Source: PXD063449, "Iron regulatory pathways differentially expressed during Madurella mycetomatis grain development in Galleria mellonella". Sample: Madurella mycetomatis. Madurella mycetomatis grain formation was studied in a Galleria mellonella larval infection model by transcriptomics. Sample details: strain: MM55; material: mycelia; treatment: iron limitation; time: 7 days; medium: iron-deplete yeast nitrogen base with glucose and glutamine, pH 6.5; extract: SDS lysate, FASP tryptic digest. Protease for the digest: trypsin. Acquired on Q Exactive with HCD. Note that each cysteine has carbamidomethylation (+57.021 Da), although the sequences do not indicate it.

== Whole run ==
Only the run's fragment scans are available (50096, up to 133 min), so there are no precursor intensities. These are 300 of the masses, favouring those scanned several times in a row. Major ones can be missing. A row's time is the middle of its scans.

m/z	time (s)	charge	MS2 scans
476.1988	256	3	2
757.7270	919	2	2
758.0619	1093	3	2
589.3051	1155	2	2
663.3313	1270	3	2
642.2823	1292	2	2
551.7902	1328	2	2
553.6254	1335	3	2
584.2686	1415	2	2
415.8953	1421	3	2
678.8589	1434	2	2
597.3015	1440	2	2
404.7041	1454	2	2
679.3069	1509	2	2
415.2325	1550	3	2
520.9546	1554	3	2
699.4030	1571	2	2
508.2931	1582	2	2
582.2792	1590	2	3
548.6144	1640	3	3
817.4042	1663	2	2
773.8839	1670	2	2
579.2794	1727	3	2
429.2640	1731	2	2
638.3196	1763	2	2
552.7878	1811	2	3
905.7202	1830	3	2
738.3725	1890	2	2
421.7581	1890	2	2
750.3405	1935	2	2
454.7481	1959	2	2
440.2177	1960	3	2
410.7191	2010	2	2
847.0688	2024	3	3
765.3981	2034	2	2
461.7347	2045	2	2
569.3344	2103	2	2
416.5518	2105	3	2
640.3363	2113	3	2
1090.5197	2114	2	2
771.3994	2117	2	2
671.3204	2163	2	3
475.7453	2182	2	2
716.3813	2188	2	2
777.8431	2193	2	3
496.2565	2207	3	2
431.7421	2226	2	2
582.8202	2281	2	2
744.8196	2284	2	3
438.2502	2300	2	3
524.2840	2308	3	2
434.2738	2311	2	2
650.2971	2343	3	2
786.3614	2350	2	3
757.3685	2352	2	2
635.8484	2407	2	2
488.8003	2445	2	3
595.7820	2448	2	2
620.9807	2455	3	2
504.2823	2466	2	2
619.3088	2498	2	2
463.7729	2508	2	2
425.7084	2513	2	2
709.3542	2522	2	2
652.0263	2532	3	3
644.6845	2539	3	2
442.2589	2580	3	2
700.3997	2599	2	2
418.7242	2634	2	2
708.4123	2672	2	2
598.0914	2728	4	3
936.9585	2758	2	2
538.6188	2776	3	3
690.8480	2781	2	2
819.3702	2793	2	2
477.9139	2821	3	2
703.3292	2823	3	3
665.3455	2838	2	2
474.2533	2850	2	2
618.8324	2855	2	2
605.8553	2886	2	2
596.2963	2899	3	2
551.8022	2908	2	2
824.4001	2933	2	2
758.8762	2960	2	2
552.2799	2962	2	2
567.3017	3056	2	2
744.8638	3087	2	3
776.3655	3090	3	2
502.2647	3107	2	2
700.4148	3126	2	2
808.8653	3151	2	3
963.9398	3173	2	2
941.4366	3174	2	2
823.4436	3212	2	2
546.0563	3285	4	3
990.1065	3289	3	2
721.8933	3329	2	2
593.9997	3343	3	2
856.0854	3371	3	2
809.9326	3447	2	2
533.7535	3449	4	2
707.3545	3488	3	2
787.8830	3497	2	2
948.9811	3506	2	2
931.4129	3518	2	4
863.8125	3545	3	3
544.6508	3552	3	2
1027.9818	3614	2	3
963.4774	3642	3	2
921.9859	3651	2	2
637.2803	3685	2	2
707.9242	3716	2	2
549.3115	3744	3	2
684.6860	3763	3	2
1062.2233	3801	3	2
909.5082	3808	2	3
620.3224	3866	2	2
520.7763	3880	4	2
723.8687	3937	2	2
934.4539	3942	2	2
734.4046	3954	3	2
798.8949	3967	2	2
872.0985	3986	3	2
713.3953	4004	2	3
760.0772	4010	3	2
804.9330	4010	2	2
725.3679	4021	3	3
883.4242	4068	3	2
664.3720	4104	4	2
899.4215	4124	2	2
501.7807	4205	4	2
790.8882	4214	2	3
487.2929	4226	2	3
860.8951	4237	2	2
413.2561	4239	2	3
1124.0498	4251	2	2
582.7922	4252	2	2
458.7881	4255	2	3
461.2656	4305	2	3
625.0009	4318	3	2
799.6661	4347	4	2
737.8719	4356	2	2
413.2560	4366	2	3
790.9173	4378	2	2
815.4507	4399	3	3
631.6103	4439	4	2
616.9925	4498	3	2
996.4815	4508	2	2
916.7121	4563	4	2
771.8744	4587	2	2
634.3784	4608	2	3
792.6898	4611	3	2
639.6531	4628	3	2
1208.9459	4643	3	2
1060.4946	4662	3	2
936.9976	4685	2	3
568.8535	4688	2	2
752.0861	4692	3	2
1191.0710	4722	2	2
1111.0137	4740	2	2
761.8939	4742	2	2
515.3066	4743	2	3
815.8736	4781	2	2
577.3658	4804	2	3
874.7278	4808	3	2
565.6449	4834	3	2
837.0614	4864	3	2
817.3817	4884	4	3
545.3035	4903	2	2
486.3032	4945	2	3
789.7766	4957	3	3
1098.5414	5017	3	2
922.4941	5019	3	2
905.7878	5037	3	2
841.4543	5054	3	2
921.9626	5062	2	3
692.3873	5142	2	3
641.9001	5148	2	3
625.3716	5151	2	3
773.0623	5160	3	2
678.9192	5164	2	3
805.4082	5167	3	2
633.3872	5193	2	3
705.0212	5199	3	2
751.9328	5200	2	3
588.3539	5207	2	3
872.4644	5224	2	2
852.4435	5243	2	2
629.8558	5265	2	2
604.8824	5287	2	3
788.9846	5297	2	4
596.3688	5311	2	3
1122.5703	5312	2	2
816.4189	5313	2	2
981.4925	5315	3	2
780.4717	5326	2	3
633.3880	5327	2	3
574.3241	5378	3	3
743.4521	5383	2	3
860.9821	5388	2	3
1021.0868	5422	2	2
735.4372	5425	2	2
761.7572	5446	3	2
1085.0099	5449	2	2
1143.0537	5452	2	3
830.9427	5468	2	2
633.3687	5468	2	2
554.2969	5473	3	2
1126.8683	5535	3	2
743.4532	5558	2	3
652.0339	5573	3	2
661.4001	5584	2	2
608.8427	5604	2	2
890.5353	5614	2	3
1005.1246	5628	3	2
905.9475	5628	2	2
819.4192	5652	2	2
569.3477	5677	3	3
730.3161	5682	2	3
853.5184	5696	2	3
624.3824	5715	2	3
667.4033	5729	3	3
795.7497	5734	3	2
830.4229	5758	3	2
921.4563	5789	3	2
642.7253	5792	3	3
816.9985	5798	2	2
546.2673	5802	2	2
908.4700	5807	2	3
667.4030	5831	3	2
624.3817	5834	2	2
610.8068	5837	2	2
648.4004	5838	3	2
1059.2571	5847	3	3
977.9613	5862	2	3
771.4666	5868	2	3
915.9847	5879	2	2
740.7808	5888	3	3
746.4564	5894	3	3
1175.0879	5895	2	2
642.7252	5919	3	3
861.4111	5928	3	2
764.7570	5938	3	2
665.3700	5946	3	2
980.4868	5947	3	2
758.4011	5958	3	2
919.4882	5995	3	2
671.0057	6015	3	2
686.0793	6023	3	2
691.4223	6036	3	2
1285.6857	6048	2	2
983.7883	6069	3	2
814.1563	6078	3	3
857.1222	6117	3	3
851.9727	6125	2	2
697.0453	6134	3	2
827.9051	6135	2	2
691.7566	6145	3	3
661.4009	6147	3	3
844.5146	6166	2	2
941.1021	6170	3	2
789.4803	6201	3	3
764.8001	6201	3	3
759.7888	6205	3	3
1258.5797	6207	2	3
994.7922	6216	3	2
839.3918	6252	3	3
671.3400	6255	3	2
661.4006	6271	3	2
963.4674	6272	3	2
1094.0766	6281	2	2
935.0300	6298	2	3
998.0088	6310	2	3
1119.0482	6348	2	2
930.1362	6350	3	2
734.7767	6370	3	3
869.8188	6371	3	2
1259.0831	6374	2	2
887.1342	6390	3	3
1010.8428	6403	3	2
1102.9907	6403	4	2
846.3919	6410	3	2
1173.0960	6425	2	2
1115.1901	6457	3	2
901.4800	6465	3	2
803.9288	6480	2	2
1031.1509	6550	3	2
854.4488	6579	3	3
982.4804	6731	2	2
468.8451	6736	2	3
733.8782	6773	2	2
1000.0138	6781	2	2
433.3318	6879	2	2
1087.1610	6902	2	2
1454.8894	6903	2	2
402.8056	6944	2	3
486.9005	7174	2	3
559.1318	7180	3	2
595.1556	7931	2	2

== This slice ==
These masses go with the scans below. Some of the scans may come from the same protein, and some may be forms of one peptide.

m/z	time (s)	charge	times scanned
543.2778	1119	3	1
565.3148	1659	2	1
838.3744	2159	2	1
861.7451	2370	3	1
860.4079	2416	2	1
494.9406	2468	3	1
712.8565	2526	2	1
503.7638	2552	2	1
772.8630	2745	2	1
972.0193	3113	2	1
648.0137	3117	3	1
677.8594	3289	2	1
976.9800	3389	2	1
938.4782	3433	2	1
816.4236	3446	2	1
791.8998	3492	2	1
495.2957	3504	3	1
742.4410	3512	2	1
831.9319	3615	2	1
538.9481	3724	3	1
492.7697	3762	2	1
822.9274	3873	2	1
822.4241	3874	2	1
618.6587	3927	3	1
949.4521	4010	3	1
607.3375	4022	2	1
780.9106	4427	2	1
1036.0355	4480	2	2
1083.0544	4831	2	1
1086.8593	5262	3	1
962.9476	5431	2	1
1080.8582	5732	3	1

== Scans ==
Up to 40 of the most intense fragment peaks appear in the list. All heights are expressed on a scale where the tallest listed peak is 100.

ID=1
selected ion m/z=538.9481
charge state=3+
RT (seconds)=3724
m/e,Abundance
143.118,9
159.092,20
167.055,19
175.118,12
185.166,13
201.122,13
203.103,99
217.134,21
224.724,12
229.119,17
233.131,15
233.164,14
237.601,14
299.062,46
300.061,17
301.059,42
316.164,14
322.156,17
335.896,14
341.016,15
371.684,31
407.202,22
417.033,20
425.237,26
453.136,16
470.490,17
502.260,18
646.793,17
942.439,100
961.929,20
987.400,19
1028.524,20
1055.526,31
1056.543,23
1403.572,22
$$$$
Candidate: RHYGLDAELIPFPS
Posterior probability: 85%
Runners-up: none
Source protein: Ca3427-like PBP 2 domain-containing protein (MMYC01_207227, A0A175VX93)
Ions assigned: 203.10 -> y2 | 229.12 -> b3^2 | 371.68 -> b6^2 | 407.20 -> b7^2 | 942.44 -> b8 | 1055.53 -> b9

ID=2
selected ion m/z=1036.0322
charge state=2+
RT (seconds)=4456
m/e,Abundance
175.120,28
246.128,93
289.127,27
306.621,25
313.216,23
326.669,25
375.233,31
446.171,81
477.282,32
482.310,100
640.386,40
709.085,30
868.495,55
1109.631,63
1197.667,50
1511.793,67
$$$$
Candidate: CIGDLSDLSLQVEGTPPLR via the M+1 peak
Posterior probability: 90%
Runners-up: none
Source protein: Titin (MMYC01_204004, A0A175W3K0)
Ions assigned: 175.12 -> y1 | 246.13 -> a2 | 446.17 -> b4 | 482.31 -> y4 | 640.39 -> y6 | 868.50 -> y8 | 1109.63 -> y10 | 1511.79 -> y14

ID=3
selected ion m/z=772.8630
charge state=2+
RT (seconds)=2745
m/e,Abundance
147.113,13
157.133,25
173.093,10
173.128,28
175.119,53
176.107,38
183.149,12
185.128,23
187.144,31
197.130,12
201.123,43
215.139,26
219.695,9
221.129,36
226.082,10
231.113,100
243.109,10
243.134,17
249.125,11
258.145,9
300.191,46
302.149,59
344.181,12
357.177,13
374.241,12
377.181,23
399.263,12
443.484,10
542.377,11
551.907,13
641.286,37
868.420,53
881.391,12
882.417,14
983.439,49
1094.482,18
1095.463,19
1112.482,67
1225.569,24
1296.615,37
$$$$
Candidate: FTALEDNLYTSDR
Posterior probability: 99%
Runners-up: none
Source protein: Titin (MMYC01_204004, A0A175W3K0)
Ions assigned: 157.13 -> internal AL-CO | 173.09 -> internal TA | 175.12 -> y1 | 185.13 -> internal AL | 215.14 -> internal LE-CO | 221.13 -> a2 | 231.11 -> b2-H2O | 243.13 -> internal LE | 249.13 -> b2 | 302.15 -> b3-H2O | 377.18 -> y3 | 641.29 -> y5 | 868.42 -> y7 | 983.44 -> y8 | 1094.48 -> y9-H2O | 1095.46 -> y9-NH3 | 1112.48 -> y9 | 1225.57 -> y10 | 1296.62 -> y11

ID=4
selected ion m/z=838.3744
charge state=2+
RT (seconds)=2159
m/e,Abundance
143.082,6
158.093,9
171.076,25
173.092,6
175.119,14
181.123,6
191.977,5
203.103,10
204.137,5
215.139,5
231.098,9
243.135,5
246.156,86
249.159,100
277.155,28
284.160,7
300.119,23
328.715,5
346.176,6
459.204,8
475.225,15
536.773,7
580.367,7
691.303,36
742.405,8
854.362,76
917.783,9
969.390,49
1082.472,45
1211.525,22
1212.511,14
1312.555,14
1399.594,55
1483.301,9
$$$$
Candidate: YISTELDYSENDAR
Posterior probability: 99%
Runners-up: none
Source protein: Ca3427-like PBP 2 domain-containing protein (MMYC01_207227, A0A175VX93)
Ions assigned: 158.09 -> y1-NH3 | 175.12 -> y1 | 203.10 -> internal TE-CO | 215.14 -> internal EL-CO | 231.10 -> internal TE | 243.14 -> internal EL | 246.16 -> y2 | 249.16 -> a2 | 277.16 -> b2 | 346.18 -> b3-H2O | 475.23 -> y4 | 691.30 -> y6 | 854.36 -> y7 | 969.39 -> y8 | 1082.47 -> y9 | 1211.53 -> y10 | 1312.56 -> y11 | 1399.59 -> y12

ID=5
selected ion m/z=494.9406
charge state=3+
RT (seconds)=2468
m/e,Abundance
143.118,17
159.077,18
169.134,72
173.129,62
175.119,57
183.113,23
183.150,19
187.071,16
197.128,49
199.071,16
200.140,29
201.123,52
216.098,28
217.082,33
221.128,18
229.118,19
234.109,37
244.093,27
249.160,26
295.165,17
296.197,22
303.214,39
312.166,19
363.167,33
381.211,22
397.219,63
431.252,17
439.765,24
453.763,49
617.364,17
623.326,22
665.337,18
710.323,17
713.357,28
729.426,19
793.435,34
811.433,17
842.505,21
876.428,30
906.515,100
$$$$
Candidate: KAGQTHLGLPVFTN
Posterior probability: 80%
Runners-up: none
Source protein: Succinate--CoA ligase [ADP-forming] subunit alpha, mitochondrial (MMYC01_204412, A0A175W4X3), if the peptide is right
Ions assigned: 183.11 -> b2-NH3 | 200.14 -> b2 | 216.10 -> y2-H2O | 217.08 -> y2-NH3 | 234.11 -> y2 | 312.17 -> b6^2 | 363.17 -> y3-H2O | 397.22 -> b8^2 | 453.76 -> b9^2 | 623.33 -> b6 | 793.44 -> b8 | 906.52 -> b9

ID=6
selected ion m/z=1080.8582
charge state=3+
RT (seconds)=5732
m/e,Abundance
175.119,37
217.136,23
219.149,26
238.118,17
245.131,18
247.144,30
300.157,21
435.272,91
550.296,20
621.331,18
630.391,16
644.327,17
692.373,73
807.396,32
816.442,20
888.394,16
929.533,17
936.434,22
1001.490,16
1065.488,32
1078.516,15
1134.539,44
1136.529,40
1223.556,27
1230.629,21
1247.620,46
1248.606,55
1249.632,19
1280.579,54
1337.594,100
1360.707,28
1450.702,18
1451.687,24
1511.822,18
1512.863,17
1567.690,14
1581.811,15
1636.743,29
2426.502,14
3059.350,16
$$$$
Candidate: VFLEDKETDGIIMIGEIGGSAEEDAADFLR
Posterior probability: 99%
Runners-up: none
Source protein: Succinate--CoA ligase [ADP-forming] subunit alpha, mitochondrial (MMYC01_204412, A0A175W4X3)
Ions assigned: 175.12 -> y1 | 217.14 -> internal IM-CO | 219.15 -> a2 | 245.13 -> internal IM | 247.14 -> b2 | 300.16 -> internal IGE | 435.27 -> y3 | 550.30 -> y4 | 621.33 -> y5 | 692.37 -> y6 | 807.40 -> y7 | 936.43 -> y8 | 1065.49 -> y9 | 1134.54 -> b10 | 1136.53 -> y10 | 1223.56 -> y11 | 1247.62 -> b11 | 1280.58 -> y12 | 1337.59 -> y13 | 1360.71 -> b12 | 1450.70 -> y14 | 1636.74 -> y16

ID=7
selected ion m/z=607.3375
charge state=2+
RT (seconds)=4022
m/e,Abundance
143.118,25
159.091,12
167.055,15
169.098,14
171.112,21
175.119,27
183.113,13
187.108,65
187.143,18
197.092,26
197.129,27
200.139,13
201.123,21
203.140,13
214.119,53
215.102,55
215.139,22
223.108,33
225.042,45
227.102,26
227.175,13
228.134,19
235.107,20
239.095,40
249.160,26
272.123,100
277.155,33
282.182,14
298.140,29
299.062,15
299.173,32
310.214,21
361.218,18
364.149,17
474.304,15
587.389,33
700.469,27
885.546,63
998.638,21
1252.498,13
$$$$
Candidate: none found
Several fragments fit a peptide of similar m/z: VNIGQILISVR (2+, m/z 606.38): 175.12 -> y1 | 214.12 -> b2 | 361.22 -> y3 | 474.30 -> y4 | 587.39 -> y5 | 700.47 -> y6 | 885.55 -> y8 | 998.64 -> y9

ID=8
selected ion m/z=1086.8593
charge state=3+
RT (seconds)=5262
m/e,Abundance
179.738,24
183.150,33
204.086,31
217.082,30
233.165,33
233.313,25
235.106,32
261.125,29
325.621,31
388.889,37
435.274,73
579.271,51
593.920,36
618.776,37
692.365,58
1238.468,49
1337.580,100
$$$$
Candidate: VFLEDKETDGIIM(ox)IGEIGGSAEEDAADFLR via the M+2 peak
Posterior probability: 60%
Runners-up: none
Source protein: Succinate--CoA ligase [ADP-forming] subunit alpha, mitochondrial (MMYC01_204412, A0A175W4X3), if the peptide is right
Ions assigned: 435.27 -> y3 | 692.37 -> y6 | 1337.58 -> y13

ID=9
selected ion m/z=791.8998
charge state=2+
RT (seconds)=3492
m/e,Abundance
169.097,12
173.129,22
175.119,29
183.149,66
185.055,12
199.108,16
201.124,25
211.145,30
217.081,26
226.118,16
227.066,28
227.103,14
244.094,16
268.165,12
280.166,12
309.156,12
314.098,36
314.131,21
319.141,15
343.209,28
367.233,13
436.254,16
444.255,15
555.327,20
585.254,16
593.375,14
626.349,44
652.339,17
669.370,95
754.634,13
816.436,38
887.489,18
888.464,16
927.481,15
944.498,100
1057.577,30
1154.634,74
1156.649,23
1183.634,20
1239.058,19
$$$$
Candidate: (ac)-SDSPPIGAFPQTPAR
Posterior probability: 99%
Runners-up: none
Source protein: Titin (MMYC01_204004, A0A175W3K0)
Ions assigned: 169.10 -> internal PA | 175.12 -> y1 | 183.15 -> internal PI-CO | 199.11 -> internal TP | 211.15 -> internal PI | 217.08 -> a2 | 226.12 -> internal PQ | 227.07 -> b2-H2O | 268.17 -> internal PIG | 314.10 -> b3-H2O | 343.21 -> y3 | 436.25 -> internal PPIGA | 444.26 -> y4 | 626.35 -> y12^2 | 652.34 -> y6-NH3 | 669.37 -> y6 | 816.44 -> y7 | 887.49 -> y8 | 927.48 -> y9-NH3 | 944.50 -> y9 | 1057.58 -> y10 | 1154.63 -> y11

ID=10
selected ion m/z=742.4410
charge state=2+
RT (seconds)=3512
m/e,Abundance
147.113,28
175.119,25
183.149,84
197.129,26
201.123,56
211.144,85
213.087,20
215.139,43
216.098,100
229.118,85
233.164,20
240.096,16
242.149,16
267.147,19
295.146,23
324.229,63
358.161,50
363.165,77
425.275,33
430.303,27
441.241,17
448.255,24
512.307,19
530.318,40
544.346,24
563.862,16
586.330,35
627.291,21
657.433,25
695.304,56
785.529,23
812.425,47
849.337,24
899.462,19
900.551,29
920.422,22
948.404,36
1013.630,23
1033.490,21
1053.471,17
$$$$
Candidate: VEELLDKLNLGIK
Posterior probability: 99%
Runners-up: none
Source protein: Ca3427-like PBP 2 domain-containing protein (MMYC01_207227, A0A175VX93)
Ions assigned: 147.11 -> y1 | 201.12 -> a2 | 229.12 -> b2 | 358.16 -> b3 | 430.30 -> y4 | 544.35 -> y5 | 563.86 -> y10^2 | 657.43 -> y6 | 785.53 -> y7 | 900.55 -> y8 | 1013.63 -> y9

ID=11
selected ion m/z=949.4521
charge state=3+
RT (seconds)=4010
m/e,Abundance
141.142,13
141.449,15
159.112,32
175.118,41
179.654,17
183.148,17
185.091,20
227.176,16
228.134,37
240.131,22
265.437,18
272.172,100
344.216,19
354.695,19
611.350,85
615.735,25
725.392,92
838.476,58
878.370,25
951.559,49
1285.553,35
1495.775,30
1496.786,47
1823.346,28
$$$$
Candidate: SVSASSCEGEVQEPSSCLLLNPLEPR via the M+1 peak
Posterior probability: 90%
Runners-up: none
Source protein: Titin (MMYC01_204004, A0A175W3K0)
Ions assigned: 159.11 -> a2 | 175.12 -> y1 | 185.09 -> internal PS | 227.18 -> internal LL | 228.13 -> internal VQ | 272.17 -> y2 | 611.35 -> y5 | 725.39 -> y6 | 838.48 -> y7 | 951.56 -> y8

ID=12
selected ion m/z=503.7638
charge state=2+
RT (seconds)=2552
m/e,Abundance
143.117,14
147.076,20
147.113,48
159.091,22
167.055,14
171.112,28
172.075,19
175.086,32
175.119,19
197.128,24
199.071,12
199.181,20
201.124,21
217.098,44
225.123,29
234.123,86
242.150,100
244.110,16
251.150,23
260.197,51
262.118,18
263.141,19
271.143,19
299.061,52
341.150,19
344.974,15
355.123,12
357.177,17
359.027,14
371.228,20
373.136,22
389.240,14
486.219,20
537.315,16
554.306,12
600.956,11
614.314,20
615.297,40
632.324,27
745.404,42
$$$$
Candidate: NFLQDELK
Posterior probability: 85%
Runners-up: none
Source protein: Titin (MMYC01_204004, A0A175W3K0)
Ions assigned: 147.11 -> y1 | 234.12 -> a2 | 244.11 -> b2-H2O | 260.20 -> y2 | 262.12 -> b2 | 355.12 -> internal QDE-H2O | 357.18 -> internal LQD | 371.23 -> y3-H2O | 373.14 -> internal QDE | 389.24 -> y3 | 486.22 -> internal LQDE | 614.31 -> y5-H2O | 615.30 -> y5-NH3 | 632.32 -> y5 | 745.40 -> y6

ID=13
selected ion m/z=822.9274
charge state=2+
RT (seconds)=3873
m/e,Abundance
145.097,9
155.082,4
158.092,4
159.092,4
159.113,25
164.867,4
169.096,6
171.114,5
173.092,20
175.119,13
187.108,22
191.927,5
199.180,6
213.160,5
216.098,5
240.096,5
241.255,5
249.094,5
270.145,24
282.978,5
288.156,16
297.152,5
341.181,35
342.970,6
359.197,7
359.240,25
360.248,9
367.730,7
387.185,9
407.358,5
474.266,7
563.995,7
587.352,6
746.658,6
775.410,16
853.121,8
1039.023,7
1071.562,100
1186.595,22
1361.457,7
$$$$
Candidate: SVTAVDPAQGMIDALR via the M+1 peak
Posterior probability: 99%
Runners-up: none
Source protein: Malonyl-[acyl-carrier protein] O-methyltransferase (MMYC01_206009, A0A175VRR8)
Ions assigned: 145.10 -> internal TA-CO | 155.08 -> internal TA-H2O | 158.09 -> y1-NH3 | 159.11 -> a2 | 169.10 -> b2-H2O | 171.11 -> internal AV | 173.09 -> internal TA | 175.12 -> y1 | 187.11 -> b2 | 270.15 -> b3-H2O | 288.16 -> b3 | 341.18 -> b4-H2O | 359.20 -> b4 | 359.24 -> y3 | 387.19 -> internal TAVD | 474.27 -> y4 | 587.35 -> y5 | 775.41 -> y7 | 1071.56 -> y10 | 1186.60 -> y11

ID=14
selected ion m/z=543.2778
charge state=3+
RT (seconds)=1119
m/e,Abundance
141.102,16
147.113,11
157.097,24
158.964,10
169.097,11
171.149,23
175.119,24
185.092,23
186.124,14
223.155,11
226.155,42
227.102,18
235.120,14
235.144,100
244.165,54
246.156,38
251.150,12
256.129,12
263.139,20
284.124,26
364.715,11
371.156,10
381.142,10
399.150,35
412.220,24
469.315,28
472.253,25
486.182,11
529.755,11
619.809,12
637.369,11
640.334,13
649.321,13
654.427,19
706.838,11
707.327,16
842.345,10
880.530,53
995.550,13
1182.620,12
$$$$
Candidate: YVSPADDPEGKPKPK
Posterior probability: 90%
Runners-up: none
Source protein: Titin (MMYC01_204004, A0A175W3K0)
Ions assigned: 147.11 -> y1 | 226.16 -> y2-H2O | 235.14 -> a2 | 244.17 -> y2 | 256.13 -> internal SPA | 263.14 -> b2 | 284.12 -> internal PAD | 371.16 -> internal SPAD | 399.15 -> internal PADD | 412.22 -> internal PEGK | 469.32 -> y4 | 637.37 -> internal PEGKPK | 654.43 -> y6 | 880.53 -> y8 | 995.55 -> y9

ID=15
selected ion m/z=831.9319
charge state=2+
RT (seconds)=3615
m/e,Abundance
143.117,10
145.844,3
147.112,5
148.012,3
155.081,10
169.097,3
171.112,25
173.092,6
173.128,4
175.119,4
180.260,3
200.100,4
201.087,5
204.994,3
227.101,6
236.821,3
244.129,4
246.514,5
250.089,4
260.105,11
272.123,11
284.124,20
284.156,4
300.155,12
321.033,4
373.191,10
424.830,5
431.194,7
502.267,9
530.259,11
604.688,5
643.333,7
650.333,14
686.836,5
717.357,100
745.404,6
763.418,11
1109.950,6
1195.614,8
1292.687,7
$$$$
Candidate: VAEAPGEFVITSISDK
Posterior probability: 90%
Runners-up: none
Source protein: Titin (MMYC01_204004, A0A175W3K0)
Ions assigned: 143.12 -> a2 | 147.11 -> y1 | 171.11 -> b2 | 244.13 -> y2-H2O | 272.12 -> internal AEA | 284.12 -> internal PGE | 300.16 -> b3 | 431.19 -> internal PGEF | 530.26 -> internal PGEFV | 650.33 -> y6 | 745.40 -> y7-H2O | 763.42 -> y7 | 1195.61 -> y11

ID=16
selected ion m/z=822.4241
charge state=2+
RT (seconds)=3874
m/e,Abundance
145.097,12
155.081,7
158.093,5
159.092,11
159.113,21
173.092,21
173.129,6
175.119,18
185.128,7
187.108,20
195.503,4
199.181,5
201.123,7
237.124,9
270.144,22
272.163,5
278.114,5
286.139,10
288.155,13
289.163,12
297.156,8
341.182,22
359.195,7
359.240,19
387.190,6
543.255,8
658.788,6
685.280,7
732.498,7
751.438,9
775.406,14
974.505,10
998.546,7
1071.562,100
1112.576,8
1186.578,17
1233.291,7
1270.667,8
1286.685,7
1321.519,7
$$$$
Candidate: SVTAVDPAQGMIDALR
Posterior probability: 99%
Runners-up: none
Source protein: Malonyl-[acyl-carrier protein] O-methyltransferase (MMYC01_206009, A0A175VRR8)
Ions assigned: 145.10 -> internal TA-CO | 155.08 -> internal TA-H2O | 158.09 -> y1-NH3 | 159.11 -> a2 | 173.09 -> internal TA | 173.13 -> internal VT-CO | 175.12 -> y1 | 185.13 -> internal AL | 187.11 -> b2 | 201.12 -> internal VT | 270.14 -> b3-H2O | 286.14 -> internal AVD | 288.16 -> b3 | 297.16 -> internal PAQ | 341.18 -> b4-H2O | 359.20 -> b4 | 359.24 -> y3 | 387.19 -> internal TAVD | 775.41 -> y7 | 974.51 -> y9 | 1071.56 -> y10 | 1186.58 -> y11

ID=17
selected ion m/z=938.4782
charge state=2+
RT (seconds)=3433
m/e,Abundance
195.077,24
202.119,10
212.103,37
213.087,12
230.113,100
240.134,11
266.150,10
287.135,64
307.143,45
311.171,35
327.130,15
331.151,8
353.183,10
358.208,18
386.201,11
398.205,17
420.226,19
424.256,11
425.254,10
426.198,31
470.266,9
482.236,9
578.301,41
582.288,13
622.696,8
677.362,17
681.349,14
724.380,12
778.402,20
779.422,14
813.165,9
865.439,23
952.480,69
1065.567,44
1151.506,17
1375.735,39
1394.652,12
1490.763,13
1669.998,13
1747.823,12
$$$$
Candidate: TQGVDPNVISSTVGTLCK
Posterior probability: 99%
Runners-up: none
Source protein: Ca3427-like PBP 2 domain-containing protein (MMYC01_207227, A0A175VX93)
Ions assigned: 202.12 -> a2 | 212.10 -> b2-H2O | 213.09 -> b2-NH3 | 230.11 -> b2 | 287.14 -> b3 | 307.14 -> y2 | 311.17 -> internal PNV | 327.13 -> internal DPN | 358.21 -> a4 | 386.20 -> b4 | 420.23 -> y3 | 424.26 -> internal PNVI | 426.20 -> internal VDPN | 578.30 -> y5 | 677.36 -> y6 | 778.40 -> y7 | 865.44 -> y8 | 952.48 -> y9 | 1065.57 -> y10 | 1375.74 -> y13 | 1490.76 -> y14

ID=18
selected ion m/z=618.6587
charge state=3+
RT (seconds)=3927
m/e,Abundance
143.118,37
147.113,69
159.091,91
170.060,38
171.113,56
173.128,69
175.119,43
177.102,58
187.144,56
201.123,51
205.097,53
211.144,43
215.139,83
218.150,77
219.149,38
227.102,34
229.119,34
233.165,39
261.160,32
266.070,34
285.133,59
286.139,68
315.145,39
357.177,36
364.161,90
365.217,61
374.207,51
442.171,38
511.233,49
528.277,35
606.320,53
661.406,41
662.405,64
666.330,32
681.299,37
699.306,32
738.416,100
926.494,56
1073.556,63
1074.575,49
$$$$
Candidate: IGFVPEHFSTPLYFAK via the M+1 peak
Posterior probability: 99%
Runners-up: none
Source protein: Ca3427-like PBP 2 domain-containing protein (MMYC01_207227, A0A175VX93)
Ions assigned: 143.12 -> a2 | 147.11 -> y1 | 171.11 -> b2 | 201.12 -> y2-NH3 | 218.15 -> y2 | 286.14 -> internal STP | 364.16 -> internal PEH | 365.22 -> y3 | 374.21 -> internal PLY | 528.28 -> y4 | 699.31 -> internal PEHFST | 738.42 -> y6 | 926.49 -> y8 | 1073.56 -> y9

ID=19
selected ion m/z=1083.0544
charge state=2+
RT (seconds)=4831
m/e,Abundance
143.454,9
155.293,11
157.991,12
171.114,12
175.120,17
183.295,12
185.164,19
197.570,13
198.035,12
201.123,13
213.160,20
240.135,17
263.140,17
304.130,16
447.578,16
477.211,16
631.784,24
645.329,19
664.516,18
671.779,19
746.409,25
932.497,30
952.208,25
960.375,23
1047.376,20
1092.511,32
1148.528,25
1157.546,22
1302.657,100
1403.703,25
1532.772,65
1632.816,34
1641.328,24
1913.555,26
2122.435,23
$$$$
Candidate: LVGTYVETPLCWAISTGAAR
Posterior probability: 90%
Runners-up: none
Source protein: Ca3427-like PBP 2 domain-containing protein (MMYC01_207227, A0A175VX93)
Ions assigned: 175.12 -> y1 | 185.16 -> a2 | 201.12 -> internal IS | 213.16 -> b2 | 263.14 -> internal YV | 746.41 -> y8 | 932.50 -> y9 | 1092.51 -> y10 | 1302.66 -> y12 | 1403.70 -> y13 | 1532.77 -> y14

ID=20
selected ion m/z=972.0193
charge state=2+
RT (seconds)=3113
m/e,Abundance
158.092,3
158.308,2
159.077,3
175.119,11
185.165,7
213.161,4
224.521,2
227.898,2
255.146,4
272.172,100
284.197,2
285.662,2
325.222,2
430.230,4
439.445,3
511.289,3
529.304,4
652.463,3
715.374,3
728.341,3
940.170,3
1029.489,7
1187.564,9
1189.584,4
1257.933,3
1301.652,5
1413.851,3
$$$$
Candidate: IVASTGLISAGGEAGASLDPR via the M+1 peak
Posterior probability: 90%
Runners-up: none
Source protein: Ca3427-like PBP 2 domain-containing protein (MMYC01_207227, A0A175VX93)
Ions assigned: 158.09 -> y1-NH3 | 159.08 -> internal AS | 175.12 -> y1 | 185.17 -> a2 | 213.16 -> b2 | 255.15 -> y2-NH3 | 272.17 -> y2 | 284.20 -> b3 | 511.29 -> b6-H2O | 529.30 -> b6 | 715.37 -> y7 | 1029.49 -> y11 | 1187.56 -> y13

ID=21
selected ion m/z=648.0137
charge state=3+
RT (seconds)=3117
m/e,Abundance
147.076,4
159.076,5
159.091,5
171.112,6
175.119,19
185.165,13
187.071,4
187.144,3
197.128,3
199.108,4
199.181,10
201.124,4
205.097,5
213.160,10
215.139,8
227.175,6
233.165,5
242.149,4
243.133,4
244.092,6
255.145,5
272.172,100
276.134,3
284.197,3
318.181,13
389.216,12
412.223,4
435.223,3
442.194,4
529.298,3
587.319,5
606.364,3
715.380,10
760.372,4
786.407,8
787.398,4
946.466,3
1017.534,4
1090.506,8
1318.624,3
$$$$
Candidate: IVASTGLISAGGEAGASLDPR
Posterior probability: 90%
Runners-up: none
Source protein: Ca3427-like PBP 2 domain-containing protein (MMYC01_207227, A0A175VX93)
Ions assigned: 159.08 -> internal AS | 171.11 -> internal VA | 175.12 -> y1 | 185.17 -> a2 | 187.07 -> internal GE | 199.18 -> internal LI-CO | 201.12 -> internal IS | 213.16 -> b2 | 227.18 -> internal LI | 244.09 -> internal GGE | 255.15 -> y2-NH3 | 272.17 -> y2 | 284.20 -> b3 | 529.30 -> b6 | 587.32 -> y5 | 715.38 -> y7 | 786.41 -> y8

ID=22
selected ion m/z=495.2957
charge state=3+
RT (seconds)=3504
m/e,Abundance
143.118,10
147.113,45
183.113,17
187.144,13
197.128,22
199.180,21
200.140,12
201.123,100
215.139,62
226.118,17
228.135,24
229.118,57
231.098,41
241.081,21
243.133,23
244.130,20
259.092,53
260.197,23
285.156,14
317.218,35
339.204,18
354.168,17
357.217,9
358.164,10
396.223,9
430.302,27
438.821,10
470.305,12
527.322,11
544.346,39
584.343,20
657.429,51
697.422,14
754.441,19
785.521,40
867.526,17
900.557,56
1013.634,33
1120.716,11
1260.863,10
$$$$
The same neutral mass as scan 10, in a different charge state and at about the same time. Shared peaks include scan 10's b3, y1, y4, y5, y6, y7, y8 and y9.
Candidate: VEELLDKLNLGIK
Posterior probability: 99%
Runners-up: none
Source protein: Ca3427-like PBP 2 domain-containing protein (MMYC01_207227, A0A175VX93)
Ions assigned: 147.11 -> y1 | 200.14 -> internal LN-CO | 201.12 -> a2 | 215.14 -> internal EL-CO | 228.14 -> internal LN | 229.12 -> b2 | 231.10 -> internal EE-CO | 241.08 -> internal EE-H2O | 243.13 -> internal EL | 244.13 -> internal DK | 259.09 -> internal EE | 260.20 -> y2 | 285.16 -> internal NLG | 317.22 -> y3 | 358.16 -> b3 | 430.30 -> y4 | 527.32 -> y5-NH3 | 544.35 -> y5 | 657.43 -> y6 | 785.52 -> y7 | 900.56 -> y8 | 1013.63 -> y9

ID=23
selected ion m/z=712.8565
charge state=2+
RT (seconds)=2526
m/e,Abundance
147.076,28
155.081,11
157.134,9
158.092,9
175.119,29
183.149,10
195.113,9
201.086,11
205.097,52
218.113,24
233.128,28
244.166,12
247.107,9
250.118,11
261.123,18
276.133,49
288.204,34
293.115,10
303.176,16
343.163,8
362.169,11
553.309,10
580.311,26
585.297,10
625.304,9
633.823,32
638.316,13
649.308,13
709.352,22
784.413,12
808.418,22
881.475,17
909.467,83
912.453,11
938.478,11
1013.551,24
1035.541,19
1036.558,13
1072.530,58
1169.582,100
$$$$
Candidate: GTPPYTVEYEIR
Posterior probability: 99%
Runners-up: none
Source protein: Titin (MMYC01_204004, A0A175W3K0)
Ions assigned: 158.09 -> y1-NH3 | 175.12 -> y1 | 195.11 -> internal PP | 233.13 -> internal PY-CO | 261.12 -> internal PY | 288.20 -> y2 | 293.12 -> internal EY | 362.17 -> internal PYT | 580.31 -> y4 | 585.30 -> y9^2 | 625.30 -> y10-NH3^2 | 633.82 -> y10^2 | 709.35 -> y5 | 808.42 -> y6 | 909.47 -> y7 | 1072.53 -> y8 | 1169.58 -> y9

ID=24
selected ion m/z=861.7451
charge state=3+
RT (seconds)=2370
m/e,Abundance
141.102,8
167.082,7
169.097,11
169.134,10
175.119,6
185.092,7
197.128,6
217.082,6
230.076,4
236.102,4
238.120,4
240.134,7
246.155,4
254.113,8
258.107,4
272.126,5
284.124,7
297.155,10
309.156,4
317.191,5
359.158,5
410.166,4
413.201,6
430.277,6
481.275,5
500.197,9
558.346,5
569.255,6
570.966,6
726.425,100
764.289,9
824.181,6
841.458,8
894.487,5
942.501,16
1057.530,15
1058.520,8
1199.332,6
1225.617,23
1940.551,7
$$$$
Candidate: SSPSSPAAPVTDSSSPADTDPAQIAAR
Posterior probability: 90%
Runners-up: none
Source protein: ATP-dependent (S)-NAD(P)H-hydrate dehydratase (MMYC01_208903, A0A175VS05)
Ions assigned: 141.10 -> internal PA-CO | 167.08 -> internal SP-H2O | 169.10 -> internal PA | 169.13 -> internal PV-CO | 175.12 -> y1 | 185.09 -> internal SP | 197.13 -> internal PV | 217.08 -> internal TD | 240.13 -> internal PAA | 246.16 -> y2 | 254.11 -> b3-H2O | 272.13 -> b3 | 284.12 -> internal PAD | 297.16 -> internal PAQ | 317.19 -> y3 | 359.16 -> b4 | 413.20 -> internal PVTD | 430.28 -> y4 | 481.28 -> internal PAQIA | 500.20 -> internal PADTD | 558.35 -> y5 | 726.43 -> y7 | 841.46 -> y8 | 942.50 -> y9 | 1057.53 -> y10 | 1225.62 -> y12

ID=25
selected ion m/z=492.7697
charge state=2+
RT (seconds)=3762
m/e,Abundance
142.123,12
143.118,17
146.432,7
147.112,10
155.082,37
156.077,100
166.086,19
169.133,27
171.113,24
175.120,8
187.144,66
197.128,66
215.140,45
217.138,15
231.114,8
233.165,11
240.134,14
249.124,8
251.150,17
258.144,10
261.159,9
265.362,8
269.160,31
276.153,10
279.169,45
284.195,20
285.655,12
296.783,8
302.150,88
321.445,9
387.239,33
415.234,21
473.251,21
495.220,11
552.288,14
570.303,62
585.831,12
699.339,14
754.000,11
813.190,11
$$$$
Candidate: IGIMPGFIH
Posterior probability: 99%
Runners-up: none
Source protein: Succinate--CoA ligase [ADP-forming] subunit alpha, mitochondrial (MMYC01_204412, A0A175W4X3)
Ions assigned: 143.12 -> a2 | 156.08 -> y1 | 171.11 -> b2 | 251.15 -> y2-H2O | 269.16 -> y2 | 284.20 -> b3 | 285.66 -> y5^2 | 302.15 -> internal PGF | 387.24 -> a4 | 415.23 -> b4 | 473.25 -> y4 | 570.30 -> y5

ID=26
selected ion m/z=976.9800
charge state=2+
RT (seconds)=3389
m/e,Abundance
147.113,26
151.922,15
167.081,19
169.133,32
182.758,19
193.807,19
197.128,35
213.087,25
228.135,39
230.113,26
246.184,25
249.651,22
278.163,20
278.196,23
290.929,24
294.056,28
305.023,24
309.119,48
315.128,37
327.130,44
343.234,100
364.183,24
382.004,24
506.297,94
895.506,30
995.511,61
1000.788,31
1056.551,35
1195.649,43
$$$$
Candidate: ESQEGVQTVVQFDYPVK
Posterior probability: 90%
Runners-up: none
Source protein: Titin (MMYC01_204004, A0A175W3K0)
Ions assigned: 147.11 -> y1 | 246.18 -> y2 | 315.13 -> internal QEG | 327.13 -> b3-H2O | 343.23 -> y3 | 506.30 -> y4 | 995.51 -> y8 | 1195.65 -> y10

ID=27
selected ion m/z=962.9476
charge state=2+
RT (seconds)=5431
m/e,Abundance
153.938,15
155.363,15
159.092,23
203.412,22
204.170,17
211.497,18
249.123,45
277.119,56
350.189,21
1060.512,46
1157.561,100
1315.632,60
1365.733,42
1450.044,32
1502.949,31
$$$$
Candidate: FEFWGTPPFEFTYTR
Posterior probability: 90%
Runners-up: none
Source protein: Titin (MMYC01_204004, A0A175W3K0)
Ions assigned: 159.09 -> immonium W | 249.12 -> a2 | 277.12 -> b2 | 1060.51 -> y8 | 1157.56 -> y9 | 1315.63 -> y11

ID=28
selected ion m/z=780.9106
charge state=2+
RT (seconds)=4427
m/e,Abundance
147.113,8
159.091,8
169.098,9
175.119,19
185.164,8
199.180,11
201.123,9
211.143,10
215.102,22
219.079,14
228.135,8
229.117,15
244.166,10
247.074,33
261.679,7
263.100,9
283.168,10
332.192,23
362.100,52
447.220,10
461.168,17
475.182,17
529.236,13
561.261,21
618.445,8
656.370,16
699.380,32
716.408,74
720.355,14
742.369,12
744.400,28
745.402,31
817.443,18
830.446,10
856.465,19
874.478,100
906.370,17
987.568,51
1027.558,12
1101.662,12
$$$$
Candidate: VDMDLIGTPPFTVR
Posterior probability: 99%
Runners-up: none
Source protein: Titin (MMYC01_204004, A0A175W3K0)
Ions assigned: 175.12 -> y1 | 201.12 -> internal TV | 215.10 -> b2 | 219.08 -> internal DM-CO | 229.12 -> internal DL | 247.07 -> internal DM | 362.10 -> internal DMD | 461.17 -> b4 | 475.18 -> internal DMDL | 699.38 -> y6-NH3 | 716.41 -> y6 | 856.47 -> y8-H2O | 874.48 -> y8 | 987.57 -> y9

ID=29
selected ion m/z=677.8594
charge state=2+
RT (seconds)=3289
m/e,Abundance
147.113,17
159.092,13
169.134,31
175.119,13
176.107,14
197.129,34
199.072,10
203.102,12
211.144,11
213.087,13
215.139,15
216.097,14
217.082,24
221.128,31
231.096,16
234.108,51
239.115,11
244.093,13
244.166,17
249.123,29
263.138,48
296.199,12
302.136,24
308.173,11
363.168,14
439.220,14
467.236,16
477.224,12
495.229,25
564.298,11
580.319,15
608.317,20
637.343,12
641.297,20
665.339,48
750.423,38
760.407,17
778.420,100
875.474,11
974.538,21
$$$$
Candidate: AGQTHLGLPVFTN
Posterior probability: 99%
Runners-up: none
Source protein: Succinate--CoA ligase [ADP-forming] subunit alpha, mitochondrial (MMYC01_204412, A0A175W4X3)
Ions assigned: 169.13 -> internal PV-CO | 197.13 -> internal PV | 211.14 -> internal LP | 216.10 -> y2-H2O | 217.08 -> y2-NH3 | 221.13 -> internal FT-CO | 234.11 -> y2 | 239.12 -> b3-H2O | 249.12 -> internal FT | 308.17 -> internal HLG | 363.17 -> y3-H2O | 467.24 -> a5 | 477.22 -> b5-H2O | 495.23 -> b5 | 580.32 -> a6 | 608.32 -> b6 | 637.34 -> a7 | 665.34 -> b7 | 750.42 -> a8 | 760.41 -> b8-H2O | 778.42 -> b8 | 875.47 -> b9 | 974.54 -> b10

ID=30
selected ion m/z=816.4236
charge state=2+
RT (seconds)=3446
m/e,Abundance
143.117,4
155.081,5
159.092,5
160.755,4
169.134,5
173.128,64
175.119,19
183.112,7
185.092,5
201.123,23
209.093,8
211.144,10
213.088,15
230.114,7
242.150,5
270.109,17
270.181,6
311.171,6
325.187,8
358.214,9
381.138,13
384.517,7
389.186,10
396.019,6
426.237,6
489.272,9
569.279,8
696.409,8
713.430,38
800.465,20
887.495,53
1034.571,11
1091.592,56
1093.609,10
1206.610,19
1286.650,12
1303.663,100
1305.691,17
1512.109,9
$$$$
Candidate: SLQPDGFSSPLNTLR
Posterior probability: 99%
Runners-up: none
Source protein: Titin (MMYC01_204004, A0A175W3K0)
Ions assigned: 173.13 -> a2 | 175.12 -> y1 | 183.11 -> b2-H2O | 185.09 -> internal SP | 201.12 -> b2 | 211.14 -> internal PL | 213.09 -> internal PD | 242.15 -> internal LQ | 270.11 -> internal PDG | 311.17 -> b3-H2O | 325.19 -> internal PLN | 426.24 -> b4 | 696.41 -> y6-NH3 | 713.43 -> y6 | 800.47 -> y7 | 887.50 -> y8 | 1034.57 -> y9 | 1091.59 -> y10 | 1206.61 -> y11 | 1286.65 -> y12-NH3 | 1303.66 -> y12

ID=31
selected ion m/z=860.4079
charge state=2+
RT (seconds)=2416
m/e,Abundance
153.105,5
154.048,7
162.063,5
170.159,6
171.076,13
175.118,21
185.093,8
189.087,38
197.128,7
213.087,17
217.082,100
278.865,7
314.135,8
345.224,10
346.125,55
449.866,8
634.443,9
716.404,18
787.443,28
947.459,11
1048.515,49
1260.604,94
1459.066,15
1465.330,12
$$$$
Candidate: SEEIPDTCAGNSIGLR via the M+1 peak
Posterior probability: 99%
Runners-up: none
Source protein: Titin (MMYC01_204004, A0A175W3K0)
Ions assigned: 175.12 -> y1 | 185.09 -> internal PD-CO | 189.09 -> a2 | 213.09 -> internal PD | 217.08 -> b2 | 314.14 -> internal PDT | 345.22 -> y3 | 346.13 -> b3 | 716.40 -> y7 | 787.44 -> y8 | 1048.52 -> y10 | 1260.60 -> y12

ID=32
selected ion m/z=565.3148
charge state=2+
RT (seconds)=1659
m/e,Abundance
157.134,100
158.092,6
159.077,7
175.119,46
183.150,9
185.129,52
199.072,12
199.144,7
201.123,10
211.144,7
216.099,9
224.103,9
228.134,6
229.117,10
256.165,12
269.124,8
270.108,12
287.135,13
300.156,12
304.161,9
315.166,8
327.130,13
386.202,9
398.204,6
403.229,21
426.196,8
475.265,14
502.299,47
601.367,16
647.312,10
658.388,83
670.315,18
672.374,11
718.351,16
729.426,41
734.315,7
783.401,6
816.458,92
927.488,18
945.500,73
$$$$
Candidate: ALESAGVVVER
Posterior probability: 99%
Runners-up: none
Source protein: Succinate--CoA ligase [ADP-forming] subunit alpha, mitochondrial (MMYC01_204412, A0A175W4X3)
Ions assigned: 157.13 -> a2 | 158.09 -> y1-NH3 | 159.08 -> internal SA | 175.12 -> y1 | 185.13 -> b2 | 199.14 -> internal VV | 201.12 -> internal VE-CO | 216.10 -> internal SAG | 228.13 -> internal AGV | 229.12 -> internal VE | 256.17 -> internal GVV | 287.14 -> y2-NH3 | 304.16 -> y2 | 315.17 -> internal SAGV | 386.20 -> y3-NH3 | 403.23 -> y3 | 502.30 -> y4 | 601.37 -> y5 | 658.39 -> y6 | 729.43 -> y7 | 816.46 -> y8 | 927.49 -> y9-H2O | 945.50 -> y9
Probably co-isolated: ALDIAGDAGATR (2+, m/z 565.79): 300.16 -> b3 | 475.27 -> y5 | 647.31 -> y7 | 718.35 -> y8

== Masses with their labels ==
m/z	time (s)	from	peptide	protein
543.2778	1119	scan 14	YVSPADDPEGKPKPK	Titin (A0A175W3K0)
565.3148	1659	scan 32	ALESAGVVVER	Succinate--CoA ligase [ADP-forming] subunit alpha, mitochondrial (A0A175W4X3)
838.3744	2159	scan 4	YISTELDYSENDAR	Ca3427-like PBP 2 domain-containing protein (A0A175VX93)
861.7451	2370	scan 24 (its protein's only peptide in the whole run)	SSPSSPAAPVTDSSSPADTDPAQIAAR	ATP-dependent (S)-NAD(P)H-hydrate dehydratase (A0A175VS05) (rests on one peptide)
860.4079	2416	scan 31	SEEIPDTCAGNSIGLR via the M+1 peak	Titin (A0A175W3K0)
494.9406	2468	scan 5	KAGQTHLGLPVFTN (uncertain)	Succinate--CoA ligase [ADP-forming] subunit alpha, mitochondrial (A0A175W4X3), if the peptide is right
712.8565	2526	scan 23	GTPPYTVEYEIR	Titin (A0A175W3K0)
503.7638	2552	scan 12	NFLQDELK	Titin (A0A175W3K0)
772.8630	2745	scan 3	FTALEDNLYTSDR	Titin (A0A175W3K0)
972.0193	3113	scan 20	IVASTGLISAGGEAGASLDPR via the M+1 peak	Ca3427-like PBP 2 domain-containing protein (A0A175VX93)
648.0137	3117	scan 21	IVASTGLISAGGEAGASLDPR	Ca3427-like PBP 2 domain-containing protein (A0A175VX93)
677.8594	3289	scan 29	AGQTHLGLPVFTN	Succinate--CoA ligase [ADP-forming] subunit alpha, mitochondrial (A0A175W4X3)
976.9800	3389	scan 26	ESQEGVQTVVQFDYPVK	Titin (A0A175W3K0)
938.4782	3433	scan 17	TQGVDPNVISSTVGTLCK	Ca3427-like PBP 2 domain-containing protein (A0A175VX93)
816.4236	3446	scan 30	SLQPDGFSSPLNTLR	Titin (A0A175W3K0)
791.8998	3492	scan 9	(ac)-SDSPPIGAFPQTPAR	Titin (A0A175W3K0)
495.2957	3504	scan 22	VEELLDKLNLGIK	Ca3427-like PBP 2 domain-containing protein (A0A175VX93)
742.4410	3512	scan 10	VEELLDKLNLGIK	Ca3427-like PBP 2 domain-containing protein (A0A175VX93)
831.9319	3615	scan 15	VAEAPGEFVITSISDK	Titin (A0A175W3K0)
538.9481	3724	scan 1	RHYGLDAELIPFPS	Ca3427-like PBP 2 domain-containing protein (A0A175VX93)
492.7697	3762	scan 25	IGIMPGFIH	Succinate--CoA ligase [ADP-forming] subunit alpha, mitochondrial (A0A175W4X3)
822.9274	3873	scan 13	SVTAVDPAQGMIDALR via the M+1 peak	Malonyl-[acyl-carrier protein] O-methyltransferase (A0A175VRR8)
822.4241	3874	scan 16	SVTAVDPAQGMIDALR	Malonyl-[acyl-carrier protein] O-methyltransferase (A0A175VRR8)
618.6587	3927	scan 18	IGFVPEHFSTPLYFAK via the M+1 peak	Ca3427-like PBP 2 domain-containing protein (A0A175VX93)
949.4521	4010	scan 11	SVSASSCEGEVQEPSSCLLLNPLEPR via the M+1 peak	Titin (A0A175W3K0)
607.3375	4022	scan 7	unassigned	-
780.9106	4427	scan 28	VDMDLIGTPPFTVR	Titin (A0A175W3K0)
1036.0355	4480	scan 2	CIGDLSDLSLQVEGTPPLR via the M+1 peak	Titin (A0A175W3K0)
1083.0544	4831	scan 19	LVGTYVETPLCWAISTGAAR	Ca3427-like PBP 2 domain-containing protein (A0A175VX93)
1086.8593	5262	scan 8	VFLEDKETDGIIM(ox)IGEIGGSAEEDAADFLR via the M+2 peak (uncertain)	Succinate--CoA ligase [ADP-forming] subunit alpha, mitochondrial (A0A175W4X3), if the peptide is right
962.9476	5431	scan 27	FEFWGTPPFEFTYTR	Titin (A0A175W3K0)
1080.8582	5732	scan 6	VFLEDKETDGIIMIGEIGGSAEEDAADFLR	Succinate--CoA ligase [ADP-forming] subunit alpha, mitochondrial (A0A175W4X3)

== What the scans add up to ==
- Scans 1, 4, 10, 17, 18, 19, 20, 21 and 22: 7 peptides of Ca3427-like PBP 2 domain-containing protein (MMYC01_207227, A0A175VX93). These scans cover residues 9-38, 80-99, 207-240, 252-265 and 277-294 of its 314 residues.
- Scans 2, 3, 9, 11, 12, 14, 15, 23, 26, 27, 28, 30 and 31: 13 peptides of Titin (MMYC01_204004, A0A175W3K0). These scans cover residues 2-16, 265-281, 325-343, 361-375, 427-441, 540-565, 570-599, 748-755, 898-909, 947-959, 1131-1146 and 1188-1202 of its 1272 residues.
- Scans 6, 25, 29 and 32: 4 peptides of Succinate--CoA ligase [ADP-forming] subunit alpha, mitochondrial (MMYC01_204412, A0A175W4X3). These scans cover residues 66-78, 158-166, 217-246 and 292-302 of its 321 residues. Scans 5 and 8 may belong here too.